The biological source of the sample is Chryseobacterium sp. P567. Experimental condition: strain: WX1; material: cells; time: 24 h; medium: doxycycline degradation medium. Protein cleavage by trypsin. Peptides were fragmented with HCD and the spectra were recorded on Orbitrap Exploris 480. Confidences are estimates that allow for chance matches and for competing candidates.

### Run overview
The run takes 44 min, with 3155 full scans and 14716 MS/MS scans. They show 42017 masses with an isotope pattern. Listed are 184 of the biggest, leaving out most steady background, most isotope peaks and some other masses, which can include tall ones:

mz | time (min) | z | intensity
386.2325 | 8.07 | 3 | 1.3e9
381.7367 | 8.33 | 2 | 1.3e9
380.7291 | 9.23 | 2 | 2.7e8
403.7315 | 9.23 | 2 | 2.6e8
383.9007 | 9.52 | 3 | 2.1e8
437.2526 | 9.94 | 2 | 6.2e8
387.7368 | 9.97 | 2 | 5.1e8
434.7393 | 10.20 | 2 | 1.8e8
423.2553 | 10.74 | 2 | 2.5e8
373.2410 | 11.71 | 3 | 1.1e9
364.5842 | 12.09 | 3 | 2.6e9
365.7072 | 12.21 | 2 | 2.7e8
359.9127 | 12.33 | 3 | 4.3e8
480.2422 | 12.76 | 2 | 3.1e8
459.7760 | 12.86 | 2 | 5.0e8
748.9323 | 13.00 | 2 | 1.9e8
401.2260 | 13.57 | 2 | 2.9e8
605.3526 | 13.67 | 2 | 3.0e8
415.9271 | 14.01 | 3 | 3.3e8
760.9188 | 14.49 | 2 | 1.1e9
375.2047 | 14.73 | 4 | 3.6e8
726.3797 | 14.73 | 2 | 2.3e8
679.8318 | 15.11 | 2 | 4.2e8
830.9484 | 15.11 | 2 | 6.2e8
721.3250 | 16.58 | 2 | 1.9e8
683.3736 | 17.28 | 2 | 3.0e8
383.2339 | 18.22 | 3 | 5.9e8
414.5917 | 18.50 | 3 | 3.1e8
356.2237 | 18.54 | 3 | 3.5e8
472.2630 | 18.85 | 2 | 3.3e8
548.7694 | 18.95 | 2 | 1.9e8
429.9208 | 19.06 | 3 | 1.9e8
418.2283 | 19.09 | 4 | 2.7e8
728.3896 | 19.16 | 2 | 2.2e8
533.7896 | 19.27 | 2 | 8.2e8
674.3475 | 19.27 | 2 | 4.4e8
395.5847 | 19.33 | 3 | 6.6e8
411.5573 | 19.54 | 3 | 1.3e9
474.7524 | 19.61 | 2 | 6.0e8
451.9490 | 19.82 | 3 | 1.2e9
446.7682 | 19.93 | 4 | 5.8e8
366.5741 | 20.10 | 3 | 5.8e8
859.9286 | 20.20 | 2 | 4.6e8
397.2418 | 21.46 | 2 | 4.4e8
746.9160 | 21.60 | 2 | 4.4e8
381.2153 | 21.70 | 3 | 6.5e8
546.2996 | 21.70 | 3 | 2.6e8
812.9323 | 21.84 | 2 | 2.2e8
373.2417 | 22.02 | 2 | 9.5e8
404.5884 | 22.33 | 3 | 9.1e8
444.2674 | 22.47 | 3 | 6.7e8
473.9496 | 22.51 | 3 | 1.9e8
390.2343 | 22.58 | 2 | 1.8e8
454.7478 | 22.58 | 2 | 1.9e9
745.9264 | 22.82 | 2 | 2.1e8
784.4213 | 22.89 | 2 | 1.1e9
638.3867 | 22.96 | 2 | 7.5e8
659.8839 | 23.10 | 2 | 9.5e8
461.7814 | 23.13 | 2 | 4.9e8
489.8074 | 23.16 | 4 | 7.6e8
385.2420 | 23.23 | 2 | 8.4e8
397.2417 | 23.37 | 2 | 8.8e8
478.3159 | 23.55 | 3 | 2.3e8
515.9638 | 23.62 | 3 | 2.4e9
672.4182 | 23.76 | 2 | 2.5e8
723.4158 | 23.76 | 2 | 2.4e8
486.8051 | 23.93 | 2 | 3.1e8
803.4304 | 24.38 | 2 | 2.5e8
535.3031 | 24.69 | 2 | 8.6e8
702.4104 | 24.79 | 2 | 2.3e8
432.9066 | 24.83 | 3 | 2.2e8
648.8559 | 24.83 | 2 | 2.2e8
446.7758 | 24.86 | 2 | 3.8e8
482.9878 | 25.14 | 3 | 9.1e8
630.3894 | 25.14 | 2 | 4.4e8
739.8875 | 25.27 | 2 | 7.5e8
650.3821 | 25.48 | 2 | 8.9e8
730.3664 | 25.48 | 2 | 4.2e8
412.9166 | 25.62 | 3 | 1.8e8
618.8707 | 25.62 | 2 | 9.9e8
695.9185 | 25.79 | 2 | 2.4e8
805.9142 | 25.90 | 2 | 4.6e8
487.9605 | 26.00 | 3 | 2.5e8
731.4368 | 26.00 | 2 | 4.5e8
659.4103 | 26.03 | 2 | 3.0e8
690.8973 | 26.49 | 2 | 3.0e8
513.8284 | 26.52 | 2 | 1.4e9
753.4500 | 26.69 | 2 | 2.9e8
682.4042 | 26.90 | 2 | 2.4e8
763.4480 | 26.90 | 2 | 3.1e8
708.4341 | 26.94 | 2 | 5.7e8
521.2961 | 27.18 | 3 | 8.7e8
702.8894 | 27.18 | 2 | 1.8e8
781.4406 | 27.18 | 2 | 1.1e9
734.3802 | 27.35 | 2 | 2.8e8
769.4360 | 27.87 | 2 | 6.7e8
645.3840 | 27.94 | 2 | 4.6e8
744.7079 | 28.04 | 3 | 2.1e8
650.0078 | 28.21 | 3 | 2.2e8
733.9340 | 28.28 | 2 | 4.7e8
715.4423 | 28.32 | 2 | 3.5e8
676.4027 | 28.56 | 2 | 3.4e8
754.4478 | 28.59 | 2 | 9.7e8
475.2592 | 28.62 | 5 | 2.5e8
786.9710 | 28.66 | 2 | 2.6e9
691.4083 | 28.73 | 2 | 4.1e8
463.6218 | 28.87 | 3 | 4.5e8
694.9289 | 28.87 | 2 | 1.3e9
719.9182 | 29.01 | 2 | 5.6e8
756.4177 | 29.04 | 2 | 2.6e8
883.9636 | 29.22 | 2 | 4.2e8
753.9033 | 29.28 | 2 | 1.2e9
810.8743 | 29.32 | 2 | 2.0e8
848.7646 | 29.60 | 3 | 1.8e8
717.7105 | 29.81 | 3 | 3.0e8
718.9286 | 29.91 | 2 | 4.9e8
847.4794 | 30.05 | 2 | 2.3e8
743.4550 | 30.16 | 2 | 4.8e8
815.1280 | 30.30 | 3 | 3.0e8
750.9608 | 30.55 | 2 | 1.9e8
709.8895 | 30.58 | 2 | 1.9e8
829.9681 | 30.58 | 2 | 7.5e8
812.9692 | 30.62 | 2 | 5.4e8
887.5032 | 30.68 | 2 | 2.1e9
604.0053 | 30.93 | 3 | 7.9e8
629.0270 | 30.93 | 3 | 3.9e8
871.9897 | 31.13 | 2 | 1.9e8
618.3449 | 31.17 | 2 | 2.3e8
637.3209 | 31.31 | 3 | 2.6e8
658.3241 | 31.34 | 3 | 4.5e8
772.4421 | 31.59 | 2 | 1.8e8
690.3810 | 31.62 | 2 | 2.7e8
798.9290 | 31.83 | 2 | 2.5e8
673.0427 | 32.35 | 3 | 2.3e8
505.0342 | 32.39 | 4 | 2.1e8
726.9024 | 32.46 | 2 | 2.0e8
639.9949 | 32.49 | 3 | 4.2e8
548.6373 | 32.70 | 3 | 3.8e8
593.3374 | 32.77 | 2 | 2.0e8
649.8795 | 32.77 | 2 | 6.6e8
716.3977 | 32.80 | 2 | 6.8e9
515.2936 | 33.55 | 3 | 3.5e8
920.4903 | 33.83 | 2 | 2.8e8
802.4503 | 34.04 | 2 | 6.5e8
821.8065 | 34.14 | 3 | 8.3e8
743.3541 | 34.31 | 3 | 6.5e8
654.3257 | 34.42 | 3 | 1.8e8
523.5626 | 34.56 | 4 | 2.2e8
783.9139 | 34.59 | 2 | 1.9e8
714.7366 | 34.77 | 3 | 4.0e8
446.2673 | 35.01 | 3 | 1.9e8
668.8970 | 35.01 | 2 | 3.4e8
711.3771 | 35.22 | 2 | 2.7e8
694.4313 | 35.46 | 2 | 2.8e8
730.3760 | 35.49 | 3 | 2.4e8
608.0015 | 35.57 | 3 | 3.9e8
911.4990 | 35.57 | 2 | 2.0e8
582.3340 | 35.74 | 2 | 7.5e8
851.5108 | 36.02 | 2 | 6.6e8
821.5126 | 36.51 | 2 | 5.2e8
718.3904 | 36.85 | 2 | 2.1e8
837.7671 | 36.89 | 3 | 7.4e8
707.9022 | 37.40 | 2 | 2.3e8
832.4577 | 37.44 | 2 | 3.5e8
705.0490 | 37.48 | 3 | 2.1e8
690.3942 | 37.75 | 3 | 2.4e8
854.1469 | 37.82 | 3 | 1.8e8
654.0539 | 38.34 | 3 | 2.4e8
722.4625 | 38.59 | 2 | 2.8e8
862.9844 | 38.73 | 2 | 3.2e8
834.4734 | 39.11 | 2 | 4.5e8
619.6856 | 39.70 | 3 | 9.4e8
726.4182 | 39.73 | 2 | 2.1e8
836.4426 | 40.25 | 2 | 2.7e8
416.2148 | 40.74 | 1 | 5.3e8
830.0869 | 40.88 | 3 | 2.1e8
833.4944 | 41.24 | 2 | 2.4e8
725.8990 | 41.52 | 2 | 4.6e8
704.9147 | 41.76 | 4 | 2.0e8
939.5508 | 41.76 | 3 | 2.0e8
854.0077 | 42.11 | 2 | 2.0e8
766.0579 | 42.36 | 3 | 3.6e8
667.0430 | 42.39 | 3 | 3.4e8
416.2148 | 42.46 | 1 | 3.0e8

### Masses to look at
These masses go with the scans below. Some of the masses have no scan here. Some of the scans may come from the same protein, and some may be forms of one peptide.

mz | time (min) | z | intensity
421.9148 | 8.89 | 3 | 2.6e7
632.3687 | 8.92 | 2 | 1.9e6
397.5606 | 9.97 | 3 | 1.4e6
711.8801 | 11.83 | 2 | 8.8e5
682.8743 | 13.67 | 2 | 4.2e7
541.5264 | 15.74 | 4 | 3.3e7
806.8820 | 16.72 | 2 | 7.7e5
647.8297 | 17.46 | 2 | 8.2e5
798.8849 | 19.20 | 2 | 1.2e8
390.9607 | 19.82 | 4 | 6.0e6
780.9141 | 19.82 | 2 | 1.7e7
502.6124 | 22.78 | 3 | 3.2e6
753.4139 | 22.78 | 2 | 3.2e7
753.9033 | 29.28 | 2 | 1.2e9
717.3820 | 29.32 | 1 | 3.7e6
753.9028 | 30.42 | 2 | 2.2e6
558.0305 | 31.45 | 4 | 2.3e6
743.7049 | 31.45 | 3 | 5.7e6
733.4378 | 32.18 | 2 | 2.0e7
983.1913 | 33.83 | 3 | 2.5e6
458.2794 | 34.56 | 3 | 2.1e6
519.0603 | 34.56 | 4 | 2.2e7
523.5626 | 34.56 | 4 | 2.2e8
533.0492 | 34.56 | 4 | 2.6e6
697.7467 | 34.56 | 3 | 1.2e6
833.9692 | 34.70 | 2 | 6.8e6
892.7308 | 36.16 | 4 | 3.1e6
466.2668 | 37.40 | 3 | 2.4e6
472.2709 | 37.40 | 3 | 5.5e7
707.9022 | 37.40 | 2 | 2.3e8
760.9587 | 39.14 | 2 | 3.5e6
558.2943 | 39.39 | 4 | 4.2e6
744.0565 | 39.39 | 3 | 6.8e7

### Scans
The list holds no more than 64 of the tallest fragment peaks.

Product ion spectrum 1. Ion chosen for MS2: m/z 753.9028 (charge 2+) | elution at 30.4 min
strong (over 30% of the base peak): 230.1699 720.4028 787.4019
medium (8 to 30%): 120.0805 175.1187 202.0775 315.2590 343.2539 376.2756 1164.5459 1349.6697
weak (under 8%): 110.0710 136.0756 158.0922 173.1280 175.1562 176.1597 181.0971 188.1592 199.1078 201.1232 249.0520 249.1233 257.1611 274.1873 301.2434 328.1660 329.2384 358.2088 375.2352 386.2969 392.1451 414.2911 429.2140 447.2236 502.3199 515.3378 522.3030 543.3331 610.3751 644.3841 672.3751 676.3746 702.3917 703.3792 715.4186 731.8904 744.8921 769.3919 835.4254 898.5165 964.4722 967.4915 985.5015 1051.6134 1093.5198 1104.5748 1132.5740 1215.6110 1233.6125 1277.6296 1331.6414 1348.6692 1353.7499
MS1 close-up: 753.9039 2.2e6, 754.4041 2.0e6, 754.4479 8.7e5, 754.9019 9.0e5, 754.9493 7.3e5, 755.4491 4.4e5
Assignments: F immonium = 120.0805, y1-NH3 = 158.0922, int(TV-CO) = 173.1280, y1 = 175.1187, int(PT-H2O) = 181.0971, int(PT) = 199.1078, int(TV) = 201.1232, whole tag = 230.1699, int(TF) = 249.1233, y2-NH3 = 257.1611, y2 = 274.1873, a1 = 315.2590, b1 = 343.2539, y3-NH3 = 358.2088, y3 = 375.2352, a2 = 386.2969, b2 = 414.2911, int(PTFT) = 447.2236, a3 = 515.3378, y4 = 522.3030, b3 = 543.3331, a4 = 644.3841, b4 = 672.3751, y6-H2O = 702.3917, y6-NH3 = 703.3792, y6 = 720.4028, parent-H2O++ = 744.8921, b5-H2O = 769.3919, b5 = 787.4019, y7 = 835.4254, y8 = 964.4722, b7-H2O = 967.4915, b7 = 985.5015, y9 = 1093.5198, a8 = 1104.5748, b8 = 1132.5740, y10 = 1164.5459, b9-H2O = 1215.6110, b9 = 1233.6125
Candidates, best first:
1) [TMT6plex]-LAEEDPTFTVR: 0.99

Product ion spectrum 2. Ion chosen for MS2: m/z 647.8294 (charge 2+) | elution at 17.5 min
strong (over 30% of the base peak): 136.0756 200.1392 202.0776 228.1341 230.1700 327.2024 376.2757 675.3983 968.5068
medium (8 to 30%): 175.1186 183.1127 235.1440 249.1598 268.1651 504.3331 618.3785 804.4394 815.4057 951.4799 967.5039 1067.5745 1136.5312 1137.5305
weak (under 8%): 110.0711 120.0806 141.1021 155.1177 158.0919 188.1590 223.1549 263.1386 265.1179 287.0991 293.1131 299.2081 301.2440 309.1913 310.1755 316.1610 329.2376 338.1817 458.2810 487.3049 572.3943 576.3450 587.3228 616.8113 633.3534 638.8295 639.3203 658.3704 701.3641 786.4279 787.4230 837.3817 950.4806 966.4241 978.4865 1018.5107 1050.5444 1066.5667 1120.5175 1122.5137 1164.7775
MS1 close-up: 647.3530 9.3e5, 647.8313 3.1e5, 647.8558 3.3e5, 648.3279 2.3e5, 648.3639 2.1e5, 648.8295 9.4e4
Assignments: F immonium = 120.0806, y1-NH3 = 158.0919, y1 = 175.1186, whole tag = 230.1700, a1 = 301.2440, y3-NH3 = 316.1610, b1 = 329.2376, b2 = 458.2810, b3 = 587.3228, parent-H2O++ = 638.8295, parent-NH3++ = 639.3203, b4 = 701.3641, b5 = 815.4057, y7 = 837.3817, y8 = 966.4241
Candidates, best first:
1) [TMT6plex]-VEENNFGTR: 0.90

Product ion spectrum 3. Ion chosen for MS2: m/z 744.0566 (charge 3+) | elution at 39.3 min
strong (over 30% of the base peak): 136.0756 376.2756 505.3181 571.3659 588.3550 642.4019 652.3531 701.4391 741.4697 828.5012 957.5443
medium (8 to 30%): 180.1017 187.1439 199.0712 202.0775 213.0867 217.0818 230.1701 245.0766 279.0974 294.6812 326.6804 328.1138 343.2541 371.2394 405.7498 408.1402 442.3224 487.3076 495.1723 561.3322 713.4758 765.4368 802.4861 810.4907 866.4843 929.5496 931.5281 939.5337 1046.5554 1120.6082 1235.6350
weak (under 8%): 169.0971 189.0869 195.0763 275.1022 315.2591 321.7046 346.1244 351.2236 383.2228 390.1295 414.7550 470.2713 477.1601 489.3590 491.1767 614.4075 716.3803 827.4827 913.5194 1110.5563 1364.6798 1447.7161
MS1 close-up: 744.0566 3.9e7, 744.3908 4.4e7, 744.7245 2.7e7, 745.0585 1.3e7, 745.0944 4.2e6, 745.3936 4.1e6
Assignments: Y immonium = 136.0756, int(SE-CO) = 189.0869, int(SE-H2O) = 199.0712, int(SE) = 217.0818, whole tag = 230.1701, int(DE) = 245.0766, int(YD) = 279.0974, y3-CH4SO++ = 294.6812, a1 = 315.2591, y3++ = 326.6804, int(DET-H2O) = 328.1138, b1 = 343.2541, int(DET) = 346.1244, y4-CH4SO++ = 351.2236, y1 = 376.2756, y4++ = 383.2228, int(EYD-H2O) = 390.1295, int(EYD) = 408.1402, b2 = 442.3224, y2-H2O = 487.3076, int(SEYD) = 495.1723, y2 = 505.3181, b3 = 571.3659, y3-CH4SO = 588.3550, a4 = 614.4075, b4 = 642.4019, y3 = 652.3531, y4-CH4SO = 701.4391, a5 = 713.4758, b5 = 741.4697, y4 = 765.4368, y5-CH4SO = 802.4861, b6-H2O = 810.4907, b6 = 828.5012, y5 = 866.4843, a7 = 929.5496, y6-CH4SO = 931.5281, b7-H2O = 939.5337, b7 = 957.5443, y7-CH4SO = 1046.5554, y7 = 1110.5563, b8 = 1120.6082, b9 = 1235.6350, b10 = 1364.6798, b11-H2O = 1447.7161
Candidates, best first:
1) [TMT6plex]-LVEAVSEYDETLM[Oxidation]EK[TMT6plex]: 0.99

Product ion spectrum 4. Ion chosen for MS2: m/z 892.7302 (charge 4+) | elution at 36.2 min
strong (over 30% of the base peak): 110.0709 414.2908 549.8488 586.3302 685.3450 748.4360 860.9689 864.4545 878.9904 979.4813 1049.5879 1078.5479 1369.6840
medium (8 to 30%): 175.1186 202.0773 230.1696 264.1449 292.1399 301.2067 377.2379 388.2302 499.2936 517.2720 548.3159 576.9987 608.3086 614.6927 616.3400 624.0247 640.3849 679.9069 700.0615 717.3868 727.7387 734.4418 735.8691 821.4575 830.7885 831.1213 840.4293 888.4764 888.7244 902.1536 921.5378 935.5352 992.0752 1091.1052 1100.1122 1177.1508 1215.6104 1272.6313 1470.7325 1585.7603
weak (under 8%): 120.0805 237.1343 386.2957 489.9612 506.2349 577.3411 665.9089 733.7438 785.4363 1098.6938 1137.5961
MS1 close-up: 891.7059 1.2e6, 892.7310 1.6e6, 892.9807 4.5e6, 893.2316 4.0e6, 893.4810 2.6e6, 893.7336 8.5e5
Assignments: H immonium = 110.0709, F immonium = 120.0805, y1 = 175.1186, whole tag = 230.1696, int(HV) = 237.1343, int(PGH) = 292.1399, b1 = 301.2067, a2 = 386.2957, y3 = 388.2302, b2 = 414.2908, b9+++ = 499.2936, int(PGHVD) = 506.2349, y4 = 517.2720, b10+++ = 548.3159, b6++ = 549.8488, b11+++ = 586.3302, y10++ = 608.3086, y5 = 616.3400, b12+++ = 624.0247, b4 = 640.3849, b8++ = 679.9069, y12++ = 685.3450, b14+++ = 700.0615, y6 = 717.3868, b15+++ = 733.7438, y13++ = 735.8691, b9++ = 748.4360, b18+++ = 830.7885, b18+++ M+1 = 831.1213, y7 = 864.4545, b11++ = 878.9904, parent-NH3++++ = 888.4764, parent-NH3++++ M+1 = 888.7244, b20+++ = 902.1536, b12++ = 935.5352, y8 = 979.4813, b13++ = 992.0752, b14++ = 1049.5879, y9 = 1078.5479, b15-H2O++ = 1091.1052, b6 = 1098.6938, b15++ = 1100.1122, b17++ = 1177.1508, y10 = 1215.6104, y11 = 1272.6313, y12 = 1369.6840, y13 = 1470.7325, y14 = 1585.7603
Candidates, best first:
1) [TMT6plex]-ALPETK[TMT6plex]PYHFNIIDTPGHVDFTVEVNR: 0.99

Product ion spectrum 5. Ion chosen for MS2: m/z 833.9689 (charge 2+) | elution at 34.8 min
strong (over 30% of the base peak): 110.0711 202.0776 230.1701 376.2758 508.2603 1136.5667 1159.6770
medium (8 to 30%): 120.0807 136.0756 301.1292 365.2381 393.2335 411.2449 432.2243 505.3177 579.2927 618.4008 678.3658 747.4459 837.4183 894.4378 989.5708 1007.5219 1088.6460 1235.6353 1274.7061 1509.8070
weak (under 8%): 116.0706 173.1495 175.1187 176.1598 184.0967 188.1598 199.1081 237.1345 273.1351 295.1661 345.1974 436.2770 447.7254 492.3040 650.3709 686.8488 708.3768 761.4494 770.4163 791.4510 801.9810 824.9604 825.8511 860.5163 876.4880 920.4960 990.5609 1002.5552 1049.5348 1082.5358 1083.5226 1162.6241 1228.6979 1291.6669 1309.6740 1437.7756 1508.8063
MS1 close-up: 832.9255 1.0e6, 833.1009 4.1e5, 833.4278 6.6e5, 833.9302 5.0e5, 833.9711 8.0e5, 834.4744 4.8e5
Assignments: Y immonium = 136.0756, whole tag = 230.1701, a1 = 365.2381, y1 = 376.2758, b1 = 393.2335, y2 = 505.3177, b2 = 508.2603, b3 = 579.2927, y3 = 618.4008, a4 = 650.3709, b4 = 678.3658, y4 = 747.4459, b5 = 791.4510, parent-H2O++ = 824.9604, y5 = 876.4880, b6 = 920.4960, y6 = 989.5708, b7 = 1049.5348, y7 = 1088.6460, y8 = 1159.6770, b8 = 1162.6241, y9 = 1274.7061, b9 = 1291.6669
Candidates, best first:
1) [TMT6plex]-YN[Deamidated]AVIEEIEK[TMT6plex]: 0.99

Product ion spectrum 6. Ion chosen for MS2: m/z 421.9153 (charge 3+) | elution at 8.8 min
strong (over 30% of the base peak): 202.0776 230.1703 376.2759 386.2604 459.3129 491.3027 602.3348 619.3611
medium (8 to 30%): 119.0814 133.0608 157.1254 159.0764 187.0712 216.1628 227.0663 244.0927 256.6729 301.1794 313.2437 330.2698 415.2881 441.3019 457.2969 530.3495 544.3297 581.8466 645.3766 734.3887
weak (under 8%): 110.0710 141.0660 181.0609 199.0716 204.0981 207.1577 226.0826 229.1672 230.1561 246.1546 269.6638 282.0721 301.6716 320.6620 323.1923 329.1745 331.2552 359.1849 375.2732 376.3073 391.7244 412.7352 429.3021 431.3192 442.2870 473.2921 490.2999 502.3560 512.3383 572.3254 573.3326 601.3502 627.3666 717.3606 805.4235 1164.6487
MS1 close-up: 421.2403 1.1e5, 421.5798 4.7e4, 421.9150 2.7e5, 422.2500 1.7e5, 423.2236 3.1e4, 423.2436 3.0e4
Assignments: int(AD-CO) = 159.0764, int(AD) = 187.0712, whole tag = 230.1703, int(DQ) = 244.0927, y2++ = 246.1546, b3-H2O++ = 256.6729, y3-H2O++ = 301.1794, y3-NH3++ = 301.6716, b4++ = 323.1923, y4-NH3++ = 359.1849, y1 = 376.2759, int(K[TMT6plex]A) = 429.3021, a2 = 431.3192, b2-H2O = 441.3019, b2-NH3 = 442.2870, b2 = 459.3129, y2-H2O = 473.2921, y2 = 491.3027, a3 = 502.3560, b3-H2O = 512.3383, b3 = 530.3495, int(K[TMT6plex]AD) = 544.3297, y6-NH3++ = 573.3326, y6++ = 581.8466, y3-H2O = 601.3502, y3-NH3 = 602.3348, y3 = 619.3611, b4-H2O = 627.3666, b4 = 645.3766, y4-NH3 = 717.3606, y4 = 734.3887, y5 = 805.4235
Candidates, best first:
1) TK[TMT6plex]ADQDK[TMT6plex]: 0.99

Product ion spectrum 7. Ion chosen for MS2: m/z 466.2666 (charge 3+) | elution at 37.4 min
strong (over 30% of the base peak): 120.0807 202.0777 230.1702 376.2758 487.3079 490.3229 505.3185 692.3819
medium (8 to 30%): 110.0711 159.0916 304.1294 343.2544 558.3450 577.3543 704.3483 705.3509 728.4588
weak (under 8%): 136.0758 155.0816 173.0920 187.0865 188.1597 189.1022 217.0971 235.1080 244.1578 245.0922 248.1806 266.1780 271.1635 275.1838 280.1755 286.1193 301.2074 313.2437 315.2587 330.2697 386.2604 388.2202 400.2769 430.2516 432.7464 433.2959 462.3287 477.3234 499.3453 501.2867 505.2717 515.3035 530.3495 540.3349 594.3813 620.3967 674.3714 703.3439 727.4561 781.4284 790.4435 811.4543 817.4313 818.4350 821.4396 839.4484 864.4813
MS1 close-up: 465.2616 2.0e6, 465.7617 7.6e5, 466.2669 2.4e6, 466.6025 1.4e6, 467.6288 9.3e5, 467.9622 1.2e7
Assignments: F immonium = 120.0807, int(FS-H2O) = 217.0971, whole tag = 230.1702, int(FS) = 235.1080, y2++ = 244.1578, y3-NH3++ = 271.1635, a1 = 315.2587, b1 = 343.2544, y1 = 376.2758, a2 = 462.3287, y2 = 487.3079, b2 = 490.3229, y3-H2O = 540.3349, y3 = 558.3450, b3 = 577.3543, b4-H2O = 674.3714, b4 = 692.3819, a5 = 811.4543, b5-H2O = 821.4396, b5 = 839.4484
Candidates, best first:
1) [TMT6plex]-LFSDFAE[Dehydrated]K[TMT6plex]: 0.85
2) anything else: 0.15

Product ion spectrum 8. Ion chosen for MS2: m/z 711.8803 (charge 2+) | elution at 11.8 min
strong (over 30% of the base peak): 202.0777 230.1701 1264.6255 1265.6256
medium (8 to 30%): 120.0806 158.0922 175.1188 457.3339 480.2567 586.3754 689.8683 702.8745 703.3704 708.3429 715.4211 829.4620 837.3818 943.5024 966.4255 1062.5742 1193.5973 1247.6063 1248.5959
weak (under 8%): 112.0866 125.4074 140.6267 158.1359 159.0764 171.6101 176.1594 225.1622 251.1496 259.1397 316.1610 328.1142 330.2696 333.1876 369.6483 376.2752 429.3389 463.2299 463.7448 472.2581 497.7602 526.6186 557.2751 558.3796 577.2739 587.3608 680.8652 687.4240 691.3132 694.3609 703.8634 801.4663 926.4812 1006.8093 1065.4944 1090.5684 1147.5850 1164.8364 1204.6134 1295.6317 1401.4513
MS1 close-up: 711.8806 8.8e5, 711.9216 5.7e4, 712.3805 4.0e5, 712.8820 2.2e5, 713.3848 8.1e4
Against scan 2, the neutral mass is about 128.10 Da heavier. Recurring here: that scan's y1, y7 and y8. Shifted by that mass: scan 2's b1 to 457.3339 (b2 here), b2 to 586.3754 (b3 here), b3 to 715.4211 (b4 here), b4 to 829.4620 (b5 here), b5 to 943.5024 (b6 here).
Assignments: R-NH3 immonium = 112.0866, F immonium = 120.0806, y1-NH3 = 158.0922, y1 = 175.1188, whole tag = 230.1701, y2-NH3 = 259.1397, y3-NH3 = 316.1610, a1 = 330.2696, y3 = 333.1876, a2 = 429.3389, b2 = 457.3339, y4-NH3 = 463.2299, b6-NH3++ = 463.7448, b6++ = 472.2581, y4 = 480.2567, a3 = 558.3796, y5-NH3 = 577.2739, b3 = 586.3754, a4 = 687.4240, y6-NH3 = 691.3132, parent-H2O++ = 702.8745, parent-NH3++ = 703.3704, y6 = 708.3429, b4 = 715.4211, a5 = 801.4663, b5 = 829.4620, y7 = 837.3818, b6-NH3 = 926.4812, b6 = 943.5024, y8 = 966.4255, a7 = 1062.5742, y9 = 1065.4944, b7 = 1090.5684, b8 = 1147.5850
Candidates, best first:
1) K[TMT6plex]VEENNFGTR: 0.60
2) [TMT6plex]-KVEENNFGTR: 0.35
The doubt is over which residue is modified.

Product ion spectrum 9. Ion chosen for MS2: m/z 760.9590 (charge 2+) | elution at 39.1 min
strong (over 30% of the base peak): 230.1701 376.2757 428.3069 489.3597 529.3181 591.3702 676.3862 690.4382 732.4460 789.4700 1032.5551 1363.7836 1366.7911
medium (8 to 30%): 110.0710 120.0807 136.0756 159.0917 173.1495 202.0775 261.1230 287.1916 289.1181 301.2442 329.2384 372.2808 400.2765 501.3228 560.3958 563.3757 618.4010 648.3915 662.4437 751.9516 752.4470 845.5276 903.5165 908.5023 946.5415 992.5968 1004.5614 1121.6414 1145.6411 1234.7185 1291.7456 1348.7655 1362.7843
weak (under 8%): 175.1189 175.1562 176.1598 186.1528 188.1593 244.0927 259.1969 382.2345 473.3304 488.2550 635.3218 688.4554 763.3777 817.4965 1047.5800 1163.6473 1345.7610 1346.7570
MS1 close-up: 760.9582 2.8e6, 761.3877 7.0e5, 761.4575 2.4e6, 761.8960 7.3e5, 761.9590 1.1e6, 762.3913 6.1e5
Assignments: F immonium = 120.0807, whole tag = 230.1701, int(NE) = 244.0927, a1 = 259.1969, b1 = 287.1916, a2 = 372.2808, y1 = 376.2757, b2 = 400.2765, y2 = 489.3597, a3 = 501.3228, b3 = 529.3181, y3 = 618.4010, a4 = 648.3915, b4 = 676.3862, y4 = 732.4460, parent-H2O++ = 751.9516, parent-NH3++ = 752.4470, b5 = 789.4700, y5 = 845.5276, b6 = 903.5165, y6 = 992.5968, a7 = 1004.5614, b7 = 1032.5551, y7 = 1121.6414, b8 = 1145.6411, y8 = 1234.7185
Candidates, best first:
1) [TMT6plex]-GLEFINEIK[TMT6plex]: 0.99

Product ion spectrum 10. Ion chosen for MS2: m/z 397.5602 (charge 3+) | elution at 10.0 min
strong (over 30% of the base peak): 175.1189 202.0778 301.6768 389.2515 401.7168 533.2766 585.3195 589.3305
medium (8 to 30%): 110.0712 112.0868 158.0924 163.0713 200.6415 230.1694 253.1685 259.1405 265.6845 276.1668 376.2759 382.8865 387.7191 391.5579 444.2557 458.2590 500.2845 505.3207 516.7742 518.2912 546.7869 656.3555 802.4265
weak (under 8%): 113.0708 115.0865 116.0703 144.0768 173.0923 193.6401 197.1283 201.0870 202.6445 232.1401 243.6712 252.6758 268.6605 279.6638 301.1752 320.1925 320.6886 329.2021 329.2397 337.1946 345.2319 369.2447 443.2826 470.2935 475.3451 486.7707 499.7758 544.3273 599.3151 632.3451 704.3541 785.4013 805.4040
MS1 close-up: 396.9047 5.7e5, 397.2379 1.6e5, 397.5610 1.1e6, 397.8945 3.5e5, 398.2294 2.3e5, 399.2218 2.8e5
Assignments: R-NH3 immonium = 112.0868, y1-NH3 = 158.0924, int(AE-CO) = 173.0923, y1 = 175.1189, b1++ = 193.6401, int(AE) = 201.0870, whole tag = 230.1694, y2-NH3 = 259.1405, y2 = 276.1668, b3++ = 301.6768, b4++ = 337.1946, y3 = 389.2515, parent-H2O+++ = 391.5579, b5++ = 401.7168, b6++ = 458.2590, b2-NH3 = 470.2935, b7-H2O++ = 499.7758, y4-H2O = 500.2845, y4 = 518.2912, b3-NH3 = 585.3195, y5 = 589.3305, b4-NH3 = 656.3555, y6 = 704.3541, b5-NH3 = 785.4013, b5 = 802.4265, y7 = 805.4040
Candidates, best first:
1) [TMT6plex]-RTDAEITR: 0.99

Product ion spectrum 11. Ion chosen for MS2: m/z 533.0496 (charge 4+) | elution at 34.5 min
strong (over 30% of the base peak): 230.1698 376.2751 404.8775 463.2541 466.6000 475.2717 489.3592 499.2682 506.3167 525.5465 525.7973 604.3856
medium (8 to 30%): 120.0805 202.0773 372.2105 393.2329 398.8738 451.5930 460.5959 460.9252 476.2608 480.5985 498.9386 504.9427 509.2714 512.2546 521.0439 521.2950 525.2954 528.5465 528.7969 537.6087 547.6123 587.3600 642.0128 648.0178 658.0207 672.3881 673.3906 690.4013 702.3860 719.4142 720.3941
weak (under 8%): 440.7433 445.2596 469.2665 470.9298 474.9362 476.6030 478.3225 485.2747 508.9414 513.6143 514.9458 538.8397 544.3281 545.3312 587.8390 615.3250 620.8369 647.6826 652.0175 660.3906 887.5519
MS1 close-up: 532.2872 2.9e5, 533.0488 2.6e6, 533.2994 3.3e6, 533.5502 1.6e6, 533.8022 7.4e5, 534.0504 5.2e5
Assignments: whole tag = 230.1698, y1 = 376.2751, b1 = 393.2329, a2 = 478.3225, y8+++ = 480.5985, y2 = 489.3592, b2 = 506.3167, parent-H2O++++ = 528.5465, parent-NH3++++ = 528.7969, y5++ = 538.8397, y3-NH3 = 587.3600, y3 = 604.3856, y6++ = 615.3250, b4-H2O = 672.3881, b4 = 690.4013, y4-NH3 = 702.3860, y4 = 719.4142, y8++ = 720.3941
Candidates, best first:
1) [TMT6plex]-YLPSPLDK[TMT6plex]DDIK[TMT6plex] + a calcium ion in place of two protons (+37.947 Da) (site open): 0.90

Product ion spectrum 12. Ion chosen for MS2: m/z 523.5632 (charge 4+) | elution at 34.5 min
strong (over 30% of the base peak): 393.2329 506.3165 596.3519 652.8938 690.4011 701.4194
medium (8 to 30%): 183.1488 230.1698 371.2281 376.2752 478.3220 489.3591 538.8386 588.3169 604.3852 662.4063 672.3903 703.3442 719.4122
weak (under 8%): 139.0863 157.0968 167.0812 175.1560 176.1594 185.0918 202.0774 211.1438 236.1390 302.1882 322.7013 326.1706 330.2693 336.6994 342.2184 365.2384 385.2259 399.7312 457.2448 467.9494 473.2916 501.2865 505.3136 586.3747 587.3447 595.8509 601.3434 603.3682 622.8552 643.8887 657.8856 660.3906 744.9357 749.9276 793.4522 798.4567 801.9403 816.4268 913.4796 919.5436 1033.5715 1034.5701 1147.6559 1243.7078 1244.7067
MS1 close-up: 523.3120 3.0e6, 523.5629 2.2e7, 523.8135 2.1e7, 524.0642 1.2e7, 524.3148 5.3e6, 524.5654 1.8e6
Compared with scan 11, the neutral mass is about 37.95 Da lighter. The peaks in common include scan 11's b1, b2, b4, y1, y2, y3, y4 and y5++. Shifted by that mass, divided by the ion's charge: scan 11's y6++ to 596.3519, y8++ to 701.4194, y8+++ to 467.9494.
Assignments: int(PS-CO) = 157.0968, int(PS-H2O) = 167.0812, int(LP-CO) = 183.1488, int(PS) = 185.0918, int(LP) = 211.1438, whole tag = 230.1698, int(PLD) = 326.1706, a1 = 365.2384, y1 = 376.2752, b1 = 393.2329, y8+++ = 467.9494, int(DK[TMT6plex]) = 473.2916, a2 = 478.3220, y2 = 489.3591, b2 = 506.3165, y5++ = 538.8386, y3-H2O = 586.3747, y6-H2O++ = 587.3447, int(DK[TMT6plex]D) = 588.3169, y6++ = 596.3519, b3 = 603.3682, y3 = 604.3852, y7-H2O++ = 643.8887, y7++ = 652.8938, a4 = 662.4063, b4-H2O = 672.3903, b4 = 690.4011, y8++ = 701.4194, int(DK[TMT6plex]DD) = 703.3442, y4 = 719.4122, y9++ = 744.9357, int(PLDK[TMT6plex]D) = 798.4567, b10++ = 801.9403, int(PLDK[TMT6plex]DD) = 913.4796
Candidates, best first:
1) [TMT6plex]-YLPSPLDK[TMT6plex]DDIK[TMT6plex]: 0.99

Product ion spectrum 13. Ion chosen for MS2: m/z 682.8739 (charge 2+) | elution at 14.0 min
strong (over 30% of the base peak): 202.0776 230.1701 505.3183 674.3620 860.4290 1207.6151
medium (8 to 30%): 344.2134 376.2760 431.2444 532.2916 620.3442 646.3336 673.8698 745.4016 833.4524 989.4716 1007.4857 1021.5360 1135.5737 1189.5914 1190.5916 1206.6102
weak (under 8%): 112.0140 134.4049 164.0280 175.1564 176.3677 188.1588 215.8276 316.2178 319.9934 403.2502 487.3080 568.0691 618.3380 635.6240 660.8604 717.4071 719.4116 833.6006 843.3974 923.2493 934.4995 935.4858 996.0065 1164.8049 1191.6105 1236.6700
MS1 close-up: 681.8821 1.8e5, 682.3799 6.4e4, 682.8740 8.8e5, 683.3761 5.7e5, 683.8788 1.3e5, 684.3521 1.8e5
Assignments: whole tag = 230.1701, a1 = 316.2178, b1 = 344.2134, y1 = 376.2760, a2 = 403.2502, b2 = 431.2444, y2-H2O = 487.3080, y2 = 505.3183, b3 = 532.2916, a4 = 618.3380, y3 = 620.3442, b4 = 646.3336, parent-H2O++ = 673.8698, parent-NH3++ = 674.3620, a5 = 717.4071, y4 = 719.4116, b5 = 745.4016, y5 = 833.4524, b6-NH3 = 843.3974, b6 = 860.4290, y6 = 934.4995, b7 = 989.4716, y7 = 1021.5360
Candidates, best first:
1) [TMT6plex]-NSTNVDEK[TMT6plex]: 0.99

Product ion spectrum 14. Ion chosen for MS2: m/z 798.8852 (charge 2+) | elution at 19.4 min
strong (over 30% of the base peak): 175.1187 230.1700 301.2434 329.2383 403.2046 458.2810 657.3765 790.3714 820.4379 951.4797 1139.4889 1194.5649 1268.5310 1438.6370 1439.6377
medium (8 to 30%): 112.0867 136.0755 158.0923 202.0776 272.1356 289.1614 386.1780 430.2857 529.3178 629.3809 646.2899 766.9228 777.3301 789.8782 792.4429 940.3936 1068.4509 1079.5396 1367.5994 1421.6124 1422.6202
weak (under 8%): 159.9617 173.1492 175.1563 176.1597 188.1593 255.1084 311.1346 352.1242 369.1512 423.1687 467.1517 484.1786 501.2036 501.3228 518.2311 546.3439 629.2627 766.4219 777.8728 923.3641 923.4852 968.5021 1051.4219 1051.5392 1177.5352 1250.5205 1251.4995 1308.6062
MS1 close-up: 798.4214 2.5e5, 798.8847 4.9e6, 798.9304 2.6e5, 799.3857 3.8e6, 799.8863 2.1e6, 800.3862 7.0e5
Assignments: R-NH3 immonium = 112.0867, Y immonium = 136.0755, y1-NH3 = 158.0923, y1 = 175.1187, whole tag = 230.1700, y2-NH3 = 272.1356, y2 = 289.1614, a1 = 301.2434, b1 = 329.2383, y3-NH3 = 386.1780, y3 = 403.2046, int(QYM) = 423.1687, a2 = 430.2857, b2 = 458.2810, y4-NH3 = 501.2036, a3 = 501.3228, y4 = 518.2311, b3 = 529.3178, y5-NH3 = 629.2627, a4 = 629.3809, y5 = 646.2899, b4 = 657.3765, y6 = 777.3301, parent-H2O++ = 789.8782, parent-NH3++ = 790.3714, a5 = 792.4429, b5 = 820.4379, y7-NH3 = 923.3641, a6 = 923.4852, y7 = 940.3936, b6 = 951.4797, y8-NH3 = 1051.4219, a7 = 1051.5392, y8 = 1068.4509, b7 = 1079.5396, y9 = 1139.4889, b8-NH3 = 1177.5352, b8 = 1194.5649, y10-H2O = 1250.5205, y10-NH3 = 1251.4995, y10 = 1268.5310, b9 = 1308.6062
Candidates, best first:
1) [TMT6plex]-VEAQYMQDNNR: 0.99

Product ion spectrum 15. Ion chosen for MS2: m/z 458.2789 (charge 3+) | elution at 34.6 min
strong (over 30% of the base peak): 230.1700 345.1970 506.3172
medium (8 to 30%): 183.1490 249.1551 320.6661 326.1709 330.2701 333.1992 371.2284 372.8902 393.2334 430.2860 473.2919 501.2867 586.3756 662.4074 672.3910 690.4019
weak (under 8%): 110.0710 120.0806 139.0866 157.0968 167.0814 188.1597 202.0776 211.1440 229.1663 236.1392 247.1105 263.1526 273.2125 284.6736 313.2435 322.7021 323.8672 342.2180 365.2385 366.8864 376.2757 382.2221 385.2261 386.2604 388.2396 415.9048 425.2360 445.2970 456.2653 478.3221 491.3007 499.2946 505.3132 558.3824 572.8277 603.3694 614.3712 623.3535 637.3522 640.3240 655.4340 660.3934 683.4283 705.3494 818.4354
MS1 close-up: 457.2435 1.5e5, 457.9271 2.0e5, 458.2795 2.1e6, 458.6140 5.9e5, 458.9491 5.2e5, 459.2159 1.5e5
Compared with scan 12, the neutral mass is about 718.41 Da lighter. The peaks in common include scan 12's b1, b2, b3, b4 and y1. Shifted by that mass, divided by the ion's charge: scan 12's y8++ to 342.2180 (y4++ here).
Assignments: whole tag = 230.1700, y4++ = 342.2180, a1 = 365.2385, y1 = 376.2757, b1 = 393.2334, y2-NH3 = 456.2653, y2 = 473.2919, a2 = 478.3221, b2 = 506.3172, y3 = 586.3756, b3 = 603.3694, a4 = 662.4074, b4-H2O = 672.3910, y4 = 683.4283, b4 = 690.4019
Candidates, best first:
1) [TMT6plex]-YLPSPLD[Dehydrated]K[TMT6plex]: 0.90

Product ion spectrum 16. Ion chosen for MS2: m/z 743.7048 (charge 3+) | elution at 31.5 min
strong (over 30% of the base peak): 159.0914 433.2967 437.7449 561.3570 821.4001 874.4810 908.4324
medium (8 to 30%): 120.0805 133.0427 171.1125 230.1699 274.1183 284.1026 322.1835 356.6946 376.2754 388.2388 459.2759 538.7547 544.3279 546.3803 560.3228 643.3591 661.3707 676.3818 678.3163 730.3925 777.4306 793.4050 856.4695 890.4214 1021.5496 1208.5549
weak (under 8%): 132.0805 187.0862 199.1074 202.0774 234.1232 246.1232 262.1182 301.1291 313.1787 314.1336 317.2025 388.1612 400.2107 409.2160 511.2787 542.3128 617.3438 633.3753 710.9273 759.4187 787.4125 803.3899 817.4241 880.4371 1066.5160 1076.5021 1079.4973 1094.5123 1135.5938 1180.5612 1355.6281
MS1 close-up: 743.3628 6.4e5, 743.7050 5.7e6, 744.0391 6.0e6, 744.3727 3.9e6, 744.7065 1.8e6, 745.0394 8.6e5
Assignments: F immonium = 120.0805, C(cam) immonium = 133.0427, W immonium = 159.0914, int(PT-CO) = 171.1125, int(PT) = 199.1074, whole tag = 230.1699, int(NF-CO) = 234.1232, int(SW-CO) = 246.1232, int(NF) = 262.1182, int(SW) = 274.1183, int(WN) = 301.1291, int(PTD) = 314.1336, b1 = 317.2025, y1 = 376.2754, int(SWN) = 388.1612, b2 = 388.2388, y2 = 433.2967, y6++ = 437.7449, b3 = 459.2759, y7++ = 511.2787, b4-H2O = 542.3128, y3-NH3 = 544.3279, b4 = 560.3228, y3 = 561.3570, a5 = 633.3753, b5-H2O = 643.3591, b5 = 661.3707, y4 = 676.3818, y5-H2O = 759.4187, y5 = 777.4306, a6 = 793.4050, b6-H2O = 803.3899, b6 = 821.4001, y6-H2O = 856.4695, y6 = 874.4810, a7 = 880.4371, b7-H2O = 890.4214, b7 = 908.4324, y7 = 1021.5496, a8 = 1066.5160, b8-H2O = 1076.5021, b8 = 1094.5123, y8 = 1135.5938, a9 = 1180.5612, b9 = 1208.5549, b10 = 1355.6281
Candidates, best first:
1) [TMT6plex]-SAATTC[Carbamidomethyl]SWNFPTDQGK[TMT6plex]: 0.99

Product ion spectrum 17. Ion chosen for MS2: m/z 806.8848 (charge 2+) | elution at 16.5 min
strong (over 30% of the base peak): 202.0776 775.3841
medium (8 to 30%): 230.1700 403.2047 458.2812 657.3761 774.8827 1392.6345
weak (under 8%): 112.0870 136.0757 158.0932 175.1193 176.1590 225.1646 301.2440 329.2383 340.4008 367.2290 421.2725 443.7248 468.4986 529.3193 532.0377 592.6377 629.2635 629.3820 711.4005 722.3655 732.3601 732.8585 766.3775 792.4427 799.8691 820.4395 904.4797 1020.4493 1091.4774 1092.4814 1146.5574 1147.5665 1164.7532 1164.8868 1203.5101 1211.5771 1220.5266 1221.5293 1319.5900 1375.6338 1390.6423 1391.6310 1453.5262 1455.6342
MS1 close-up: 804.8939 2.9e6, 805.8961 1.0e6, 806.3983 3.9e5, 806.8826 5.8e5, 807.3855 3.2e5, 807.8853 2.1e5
Compared with scan 14, this peptide measures about 16.00 Da heavier. Shared peaks include that scan's b1, b2, b3, b4, b5, y1 and y3.
Assignments: R-NH3 immonium = 112.0870, Y immonium = 136.0757, y1-NH3 = 158.0932, y1 = 175.1193, whole tag = 230.1700, a1 = 301.2440, b1 = 329.2383, y3 = 403.2047, b2 = 458.2812, b3 = 529.3193, y5-NH3 = 629.2635, a4 = 629.3820, b4 = 657.3761, parent-CH4SO++ = 774.8827, a5 = 792.4427, b5 = 820.4395, y8-CH4SO = 1020.4493, b8-CH4SO = 1146.5574, y10-CH4SO = 1220.5266
Candidates, best first:
1) [TMT6plex]-VEAQYM[Oxidation]QDNNR: 0.99

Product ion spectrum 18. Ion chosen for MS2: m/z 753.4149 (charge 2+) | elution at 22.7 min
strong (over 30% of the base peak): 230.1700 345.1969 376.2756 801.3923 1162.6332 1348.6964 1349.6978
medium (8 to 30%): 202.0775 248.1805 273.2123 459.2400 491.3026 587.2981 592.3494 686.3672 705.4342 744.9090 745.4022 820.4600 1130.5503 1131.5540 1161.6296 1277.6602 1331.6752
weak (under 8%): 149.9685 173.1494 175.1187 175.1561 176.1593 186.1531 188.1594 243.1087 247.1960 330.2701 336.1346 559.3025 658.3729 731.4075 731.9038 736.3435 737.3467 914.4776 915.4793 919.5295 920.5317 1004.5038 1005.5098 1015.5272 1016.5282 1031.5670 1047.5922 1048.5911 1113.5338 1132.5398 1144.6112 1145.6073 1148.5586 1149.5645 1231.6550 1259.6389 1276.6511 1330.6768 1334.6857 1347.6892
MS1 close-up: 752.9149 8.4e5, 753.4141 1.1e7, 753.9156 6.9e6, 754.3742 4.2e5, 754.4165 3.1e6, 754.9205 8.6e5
Assignments: whole tag = 230.1700, int(NQ) = 243.1087, b1 = 345.1969, y1 = 376.2756, b2 = 459.2400, y2 = 491.3026, a3 = 559.3025, b3 = 587.2981, y3 = 592.3494, a4 = 658.3729, b4 = 686.3672, y4 = 705.4342, b5 = 801.3923, y5 = 820.4600, b6 = 914.4776, y6 = 919.5295, y6 M+1 = 920.5317, b7 = 1015.5272, y7 = 1047.5922, b8-NH3 = 1113.5338, b8 = 1130.5503, y8-NH3 = 1144.6112, y8-NH3 M+1 = 1145.6073, y8 = 1161.6296
Candidates, best first:
1) [TMT6plex]-N[Deamidated]NQVDLTDK[TMT6plex]: 0.99

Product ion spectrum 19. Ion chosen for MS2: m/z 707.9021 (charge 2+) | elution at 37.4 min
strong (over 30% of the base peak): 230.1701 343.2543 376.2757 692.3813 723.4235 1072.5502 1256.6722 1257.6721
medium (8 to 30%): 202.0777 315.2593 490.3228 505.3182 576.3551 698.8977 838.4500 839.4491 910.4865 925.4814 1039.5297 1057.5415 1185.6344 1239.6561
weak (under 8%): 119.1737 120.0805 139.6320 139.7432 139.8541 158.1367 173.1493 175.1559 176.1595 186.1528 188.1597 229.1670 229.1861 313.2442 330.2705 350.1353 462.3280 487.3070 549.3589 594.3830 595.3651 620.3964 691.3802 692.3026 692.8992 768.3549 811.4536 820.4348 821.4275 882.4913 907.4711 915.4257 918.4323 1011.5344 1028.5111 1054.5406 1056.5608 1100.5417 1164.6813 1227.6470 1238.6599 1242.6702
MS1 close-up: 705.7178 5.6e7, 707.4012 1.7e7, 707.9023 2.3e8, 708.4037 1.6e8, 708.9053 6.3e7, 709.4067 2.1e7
Relative to scan 7, this peptide measures about 18.01 Da heavier. Recurring here: scan 7's b1, b2, b4, b5 and y1. Shifted by that mass: that scan's y2 to 505.3182, y3 to 576.3551.
Assignments: F immonium = 120.0805, whole tag = 230.1701, a1 = 315.2593, b1 = 343.2543, int(FSD) = 350.1353, y1 = 376.2757, a2 = 462.3280, y2-H2O = 487.3070, b2 = 490.3228, y2 = 505.3182, a3 = 549.3589, y3 = 576.3551, b4 = 692.3813, parent-H2O++ = 698.8977, y4 = 723.4235, a5 = 811.4536, y5-H2O = 820.4348, y5 = 838.4500, b5 = 839.4491, a6 = 882.4913, y6-H2O = 907.4711, b6 = 910.4865, y6 = 925.4814, a7 = 1011.5344, b7 = 1039.5297, y7-H2O = 1054.5406, y7 = 1072.5502
Candidates, best first:
1) [TMT6plex]-LFSDFAEK[TMT6plex]: 0.98

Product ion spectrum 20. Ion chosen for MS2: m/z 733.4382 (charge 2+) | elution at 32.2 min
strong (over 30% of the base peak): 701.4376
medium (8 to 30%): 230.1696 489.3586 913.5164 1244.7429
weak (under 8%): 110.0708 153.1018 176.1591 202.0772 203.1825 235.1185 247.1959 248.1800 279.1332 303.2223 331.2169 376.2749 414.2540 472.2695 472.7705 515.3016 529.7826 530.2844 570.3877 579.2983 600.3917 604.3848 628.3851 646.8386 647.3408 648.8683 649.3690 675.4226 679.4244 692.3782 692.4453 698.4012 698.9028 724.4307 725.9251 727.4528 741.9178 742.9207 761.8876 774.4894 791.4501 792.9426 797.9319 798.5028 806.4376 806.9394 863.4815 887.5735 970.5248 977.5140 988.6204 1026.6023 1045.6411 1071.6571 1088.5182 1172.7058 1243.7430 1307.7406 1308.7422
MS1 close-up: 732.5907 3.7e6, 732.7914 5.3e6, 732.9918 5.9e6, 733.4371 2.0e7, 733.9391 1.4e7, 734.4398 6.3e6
Assignments: whole tag = 230.1696, a1 = 303.2223, b1 = 331.2169, y1 = 376.2749, b2-CH4SO = 414.2540, y2 = 489.3586, b3-CH4SO = 515.3016, b3 = 579.2983, y3 = 604.3848, b4-CH4SO = 628.3851, y4 = 675.4226, b4 = 692.3782, parent-CH4SO++ = 701.4376, parent-H2O++ = 724.4307, b5-CH4SO = 727.4528, y5 = 774.4894, b5 = 791.4501, y6 = 887.5735, b7-CH4SO = 913.5164, b7 = 977.5140, y7 = 988.6204, b8-CH4SO = 1026.6023, y8-CH4SO = 1071.6571
Candidates, best first:
1) [TMT6plex]-TM[Oxidation]TIVADLK[TMT6plex]: 0.99

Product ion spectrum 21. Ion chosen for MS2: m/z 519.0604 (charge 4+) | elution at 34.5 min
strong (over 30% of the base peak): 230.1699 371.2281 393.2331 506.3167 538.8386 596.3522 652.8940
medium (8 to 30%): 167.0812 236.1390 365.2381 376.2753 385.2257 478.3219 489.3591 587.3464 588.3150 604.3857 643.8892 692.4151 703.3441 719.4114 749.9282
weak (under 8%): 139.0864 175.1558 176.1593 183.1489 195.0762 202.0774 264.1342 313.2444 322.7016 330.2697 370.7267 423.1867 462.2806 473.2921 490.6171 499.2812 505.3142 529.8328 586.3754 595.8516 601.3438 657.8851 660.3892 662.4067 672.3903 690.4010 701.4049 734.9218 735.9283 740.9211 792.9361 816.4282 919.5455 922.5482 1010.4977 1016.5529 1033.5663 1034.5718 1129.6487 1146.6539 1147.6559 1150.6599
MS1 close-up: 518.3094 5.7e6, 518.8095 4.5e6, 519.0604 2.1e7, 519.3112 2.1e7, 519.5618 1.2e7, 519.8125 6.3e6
Against scan 12, the neutral mass is about 18.01 Da lighter. The peaks in common include scan 12's b1, b2, b4, y1, y2, y3, y4 and y5++. Shifted by that mass, divided by the ion's charge: that scan's b10++ to 792.9361, y6++ to 587.3464, y7++ to 643.8892, y8++ to 692.4151, y9++ to 735.9283.
Assignments: whole tag = 230.1699, a1 = 365.2381, y1 = 376.2753, b1 = 393.2331, int(K[TMT6plex]D) = 473.2921, a2 = 478.3219, y2 = 489.3591, b2 = 506.3167, y5-H2O++ = 529.8328, y5++ = 538.8386, y3-H2O = 586.3754, y6++ = 587.3464, int(K[TMT6plex]DD) = 588.3150, y3 = 604.3857, y7++ = 643.8892, a4 = 662.4067, b4-H2O = 672.3903, b4 = 690.4010, y8++ = 692.4151, y4-H2O = 701.4049, y4 = 719.4114, y9++ = 735.9283, b10++ = 792.9361
Candidates, best first:
1) [TMT6plex]-YLPSPLD[Dehydrated]K[TMT6plex]DDIK[TMT6plex]: 0.75
2) anything else: 0.25

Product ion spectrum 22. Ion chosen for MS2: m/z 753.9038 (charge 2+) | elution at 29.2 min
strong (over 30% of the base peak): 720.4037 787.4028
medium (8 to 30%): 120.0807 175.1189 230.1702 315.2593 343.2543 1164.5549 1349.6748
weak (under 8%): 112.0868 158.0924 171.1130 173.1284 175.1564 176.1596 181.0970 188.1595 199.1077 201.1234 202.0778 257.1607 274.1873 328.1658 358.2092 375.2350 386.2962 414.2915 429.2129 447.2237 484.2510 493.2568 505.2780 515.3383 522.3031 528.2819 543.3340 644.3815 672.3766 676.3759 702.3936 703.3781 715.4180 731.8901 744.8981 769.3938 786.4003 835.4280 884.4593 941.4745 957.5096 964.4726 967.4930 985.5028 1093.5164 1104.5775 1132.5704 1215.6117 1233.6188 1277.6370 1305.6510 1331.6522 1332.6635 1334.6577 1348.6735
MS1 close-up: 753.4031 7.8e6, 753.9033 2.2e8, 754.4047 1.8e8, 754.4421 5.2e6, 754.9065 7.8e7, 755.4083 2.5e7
Same precursor as scan 1. Recurring here: scan 1's y2, y3, y4, y6, y7, y8, y9 and y10.
Assignments: R-NH3 immonium = 112.0868, F immonium = 120.0807, y1-NH3 = 158.0924, int(PT-CO) = 171.1130, int(TV-CO) = 173.1284, y1 = 175.1189, int(PT-H2O) = 181.0970, int(PT) = 199.1077, int(TV) = 201.1234, whole tag = 230.1702, y2-NH3 = 257.1607, y2 = 274.1873, a1 = 315.2593, b1 = 343.2543, y3-NH3 = 358.2092, y3 = 375.2350, a2 = 386.2962, b2 = 414.2915, int(PTFT) = 447.2237, y4-NH3 = 505.2780, a3 = 515.3383, y4 = 522.3031, b3 = 543.3340, a4 = 644.3815, b4 = 672.3766, y6-H2O = 702.3936, y6-NH3 = 703.3781, y6 = 720.4037, parent-H2O++ = 744.8981, b5-H2O = 769.3938, b5 = 787.4028, y7 = 835.4280, b6 = 884.4593, a7 = 957.5096, y8 = 964.4726, b7-H2O = 967.4930, b7 = 985.5028, y9 = 1093.5164, a8 = 1104.5775, b8 = 1132.5704, y10 = 1164.5549, b9-H2O = 1215.6117, b9 = 1233.6188
Candidates, best first:
1) [TMT6plex]-LAEEDPTFTVR: 0.99

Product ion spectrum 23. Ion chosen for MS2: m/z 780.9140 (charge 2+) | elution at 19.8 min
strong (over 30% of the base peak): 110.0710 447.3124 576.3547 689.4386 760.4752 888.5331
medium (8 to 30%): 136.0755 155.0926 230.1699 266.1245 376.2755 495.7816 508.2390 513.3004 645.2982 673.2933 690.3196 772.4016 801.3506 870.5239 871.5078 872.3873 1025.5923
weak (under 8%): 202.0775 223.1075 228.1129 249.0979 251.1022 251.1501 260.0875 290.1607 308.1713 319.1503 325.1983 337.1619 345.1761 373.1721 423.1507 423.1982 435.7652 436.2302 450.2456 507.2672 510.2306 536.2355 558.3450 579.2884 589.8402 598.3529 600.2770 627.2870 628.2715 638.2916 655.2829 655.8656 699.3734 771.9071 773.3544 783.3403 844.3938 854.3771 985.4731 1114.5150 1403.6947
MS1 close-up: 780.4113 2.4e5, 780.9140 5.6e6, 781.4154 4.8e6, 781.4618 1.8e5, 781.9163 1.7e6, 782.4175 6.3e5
Assignments: H immonium = 110.0710, Y immonium = 136.0755, a2 = 223.1075, whole tag = 230.1699, b2 = 251.1022, int(LH) = 251.1501, int(SDG) = 260.0875, int(HQ) = 266.1245, int(GLH) = 308.1713, int(HQA) = 337.1619, int(SDGL) = 373.1721, y1 = 376.2755, b4 = 423.1507, int(DGLH) = 423.1982, y6-H2O++ = 435.7652, int(GLHQ) = 436.2302, y2 = 447.3124, int(LHQA) = 450.2456, a5 = 508.2390, y7++ = 513.3004, b5 = 536.2355, y3-H2O = 558.3450, y3 = 576.3547, y9-NH3++ = 589.8402, y9++ = 598.3529, a6 = 645.2982, b6-H2O = 655.2829, y10++ = 655.8656, b6 = 673.2933, y4 = 689.4386, y5 = 760.4752, parent-H2O++ = 771.9071, parent-NH3++ = 772.4016, a7 = 773.3544, b7-H2O = 783.3403, b7 = 801.3506, a8 = 844.3938, b8-H2O = 854.3771, y6-H2O = 870.5239, y6-NH3 = 871.5078, b8 = 872.3873, y6 = 888.5331, b9 = 985.4731, y7 = 1025.5923, b10 = 1114.5150
Candidates, best first:
1) YSDGLHQAIEAK[TMT6plex]: 0.99

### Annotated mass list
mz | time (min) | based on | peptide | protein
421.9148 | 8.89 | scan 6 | TK[TMT6plex]ADQDK[TMT6plex] | fusA
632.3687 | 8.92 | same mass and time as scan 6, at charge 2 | TK[TMT6plex]ADQDK[TMT6plex] | fusA
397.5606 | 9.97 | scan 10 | [TMT6plex]-RTDAEITR | fusA
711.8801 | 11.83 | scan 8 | K[TMT6plex]VEENNFGTR (site uncertain) | secA
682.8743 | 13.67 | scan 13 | [TMT6plex]-NSTNVDEK[TMT6plex] | secA
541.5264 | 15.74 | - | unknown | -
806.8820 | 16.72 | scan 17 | [TMT6plex]-VEAQYM[Oxidation]QDNNR | secA
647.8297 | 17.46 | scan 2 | [TMT6plex]-VEENNFGTR | secA
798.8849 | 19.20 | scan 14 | [TMT6plex]-VEAQYMQDNNR | secA
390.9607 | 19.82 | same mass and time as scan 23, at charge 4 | YSDGLHQAIEAK[TMT6plex] | secA
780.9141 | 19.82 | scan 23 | YSDGLHQAIEAK[TMT6plex] | secA
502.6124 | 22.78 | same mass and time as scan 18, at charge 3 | [TMT6plex]-N[Deamidated]NQVDLTDK[TMT6plex] | secA
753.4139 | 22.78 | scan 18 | [TMT6plex]-N[Deamidated]NQVDLTDK[TMT6plex] | secA
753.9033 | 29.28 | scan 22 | [TMT6plex]-LAEEDPTFTVR | fusA
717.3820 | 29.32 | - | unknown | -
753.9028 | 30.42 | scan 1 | [TMT6plex]-LAEEDPTFTVR | fusA
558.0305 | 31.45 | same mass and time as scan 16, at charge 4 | [TMT6plex]-SAATTC[Carbamidomethyl]SWNFPTDQGK[TMT6plex] | fusA
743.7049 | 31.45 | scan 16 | [TMT6plex]-SAATTC[Carbamidomethyl]SWNFPTDQGK[TMT6plex] | fusA
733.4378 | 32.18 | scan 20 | [TMT6plex]-TM[Oxidation]TIVADLK[TMT6plex] | secA
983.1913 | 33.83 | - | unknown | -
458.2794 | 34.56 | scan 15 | [TMT6plex]-YLPSPLD[Dehydrated]K[TMT6plex] | fusA
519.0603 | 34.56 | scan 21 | [TMT6plex]-YLPSPLD[Dehydrated]K[TMT6plex]DDIK[TMT6plex] (uncertain) | fusA, if the peptide is right
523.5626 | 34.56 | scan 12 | [TMT6plex]-YLPSPLDK[TMT6plex]DDIK[TMT6plex] | fusA
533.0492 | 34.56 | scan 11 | [TMT6plex]-YLPSPLDK[TMT6plex]DDIK[TMT6plex], carrying a calcium ion in place of two protons (+37.947 Da) at an undetermined site | fusA
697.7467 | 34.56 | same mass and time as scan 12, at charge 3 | [TMT6plex]-YLPSPLDK[TMT6plex]DDIK[TMT6plex] | fusA
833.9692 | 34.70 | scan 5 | [TMT6plex]-YN[Deamidated]AVIEEIEK[TMT6plex] | secA
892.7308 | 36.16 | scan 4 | [TMT6plex]-ALPETK[TMT6plex]PYHFNIIDTPGHVDFTVEVNR | fusA
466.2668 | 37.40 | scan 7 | [TMT6plex]-LFSDFAE[Dehydrated]K[TMT6plex] | a variant or close relative of secA
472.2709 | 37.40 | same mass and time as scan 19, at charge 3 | [TMT6plex]-LFSDFAEK[TMT6plex] | a variant or close relative of secA
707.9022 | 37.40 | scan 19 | [TMT6plex]-LFSDFAEK[TMT6plex] | a variant or close relative of secA
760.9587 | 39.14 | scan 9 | [TMT6plex]-GLEFINEIK[TMT6plex] | fusA
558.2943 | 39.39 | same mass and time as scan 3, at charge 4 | [TMT6plex]-LVEAVSEYDETLM[Oxidation]EK[TMT6plex] | fusA
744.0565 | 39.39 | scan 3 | [TMT6plex]-LVEAVSEYDETLM[Oxidation]EK[TMT6plex] | fusA

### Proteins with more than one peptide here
- Scans 1, 3, 4, 6, 9, 10, 11, 12, 15, 16 and 22: 9 peptides of Elongation factor G (fusA, A0A411DNN3, Chryseobacterium indologenes). These scans cover residues 63-105, 226-240, 290-301, 306-313, 428-434, 442-452 and 534-542 of its 705 residues. Scan 21 may belong here too.
- Scans 2, 5, 7, 8, 13, 14, 17, 18, 19, 20 and 23: 9 peptides of Protein translocase subunit SecA (secA, A0A411DSH7, Chryseobacterium indologenes) or of its close relatives.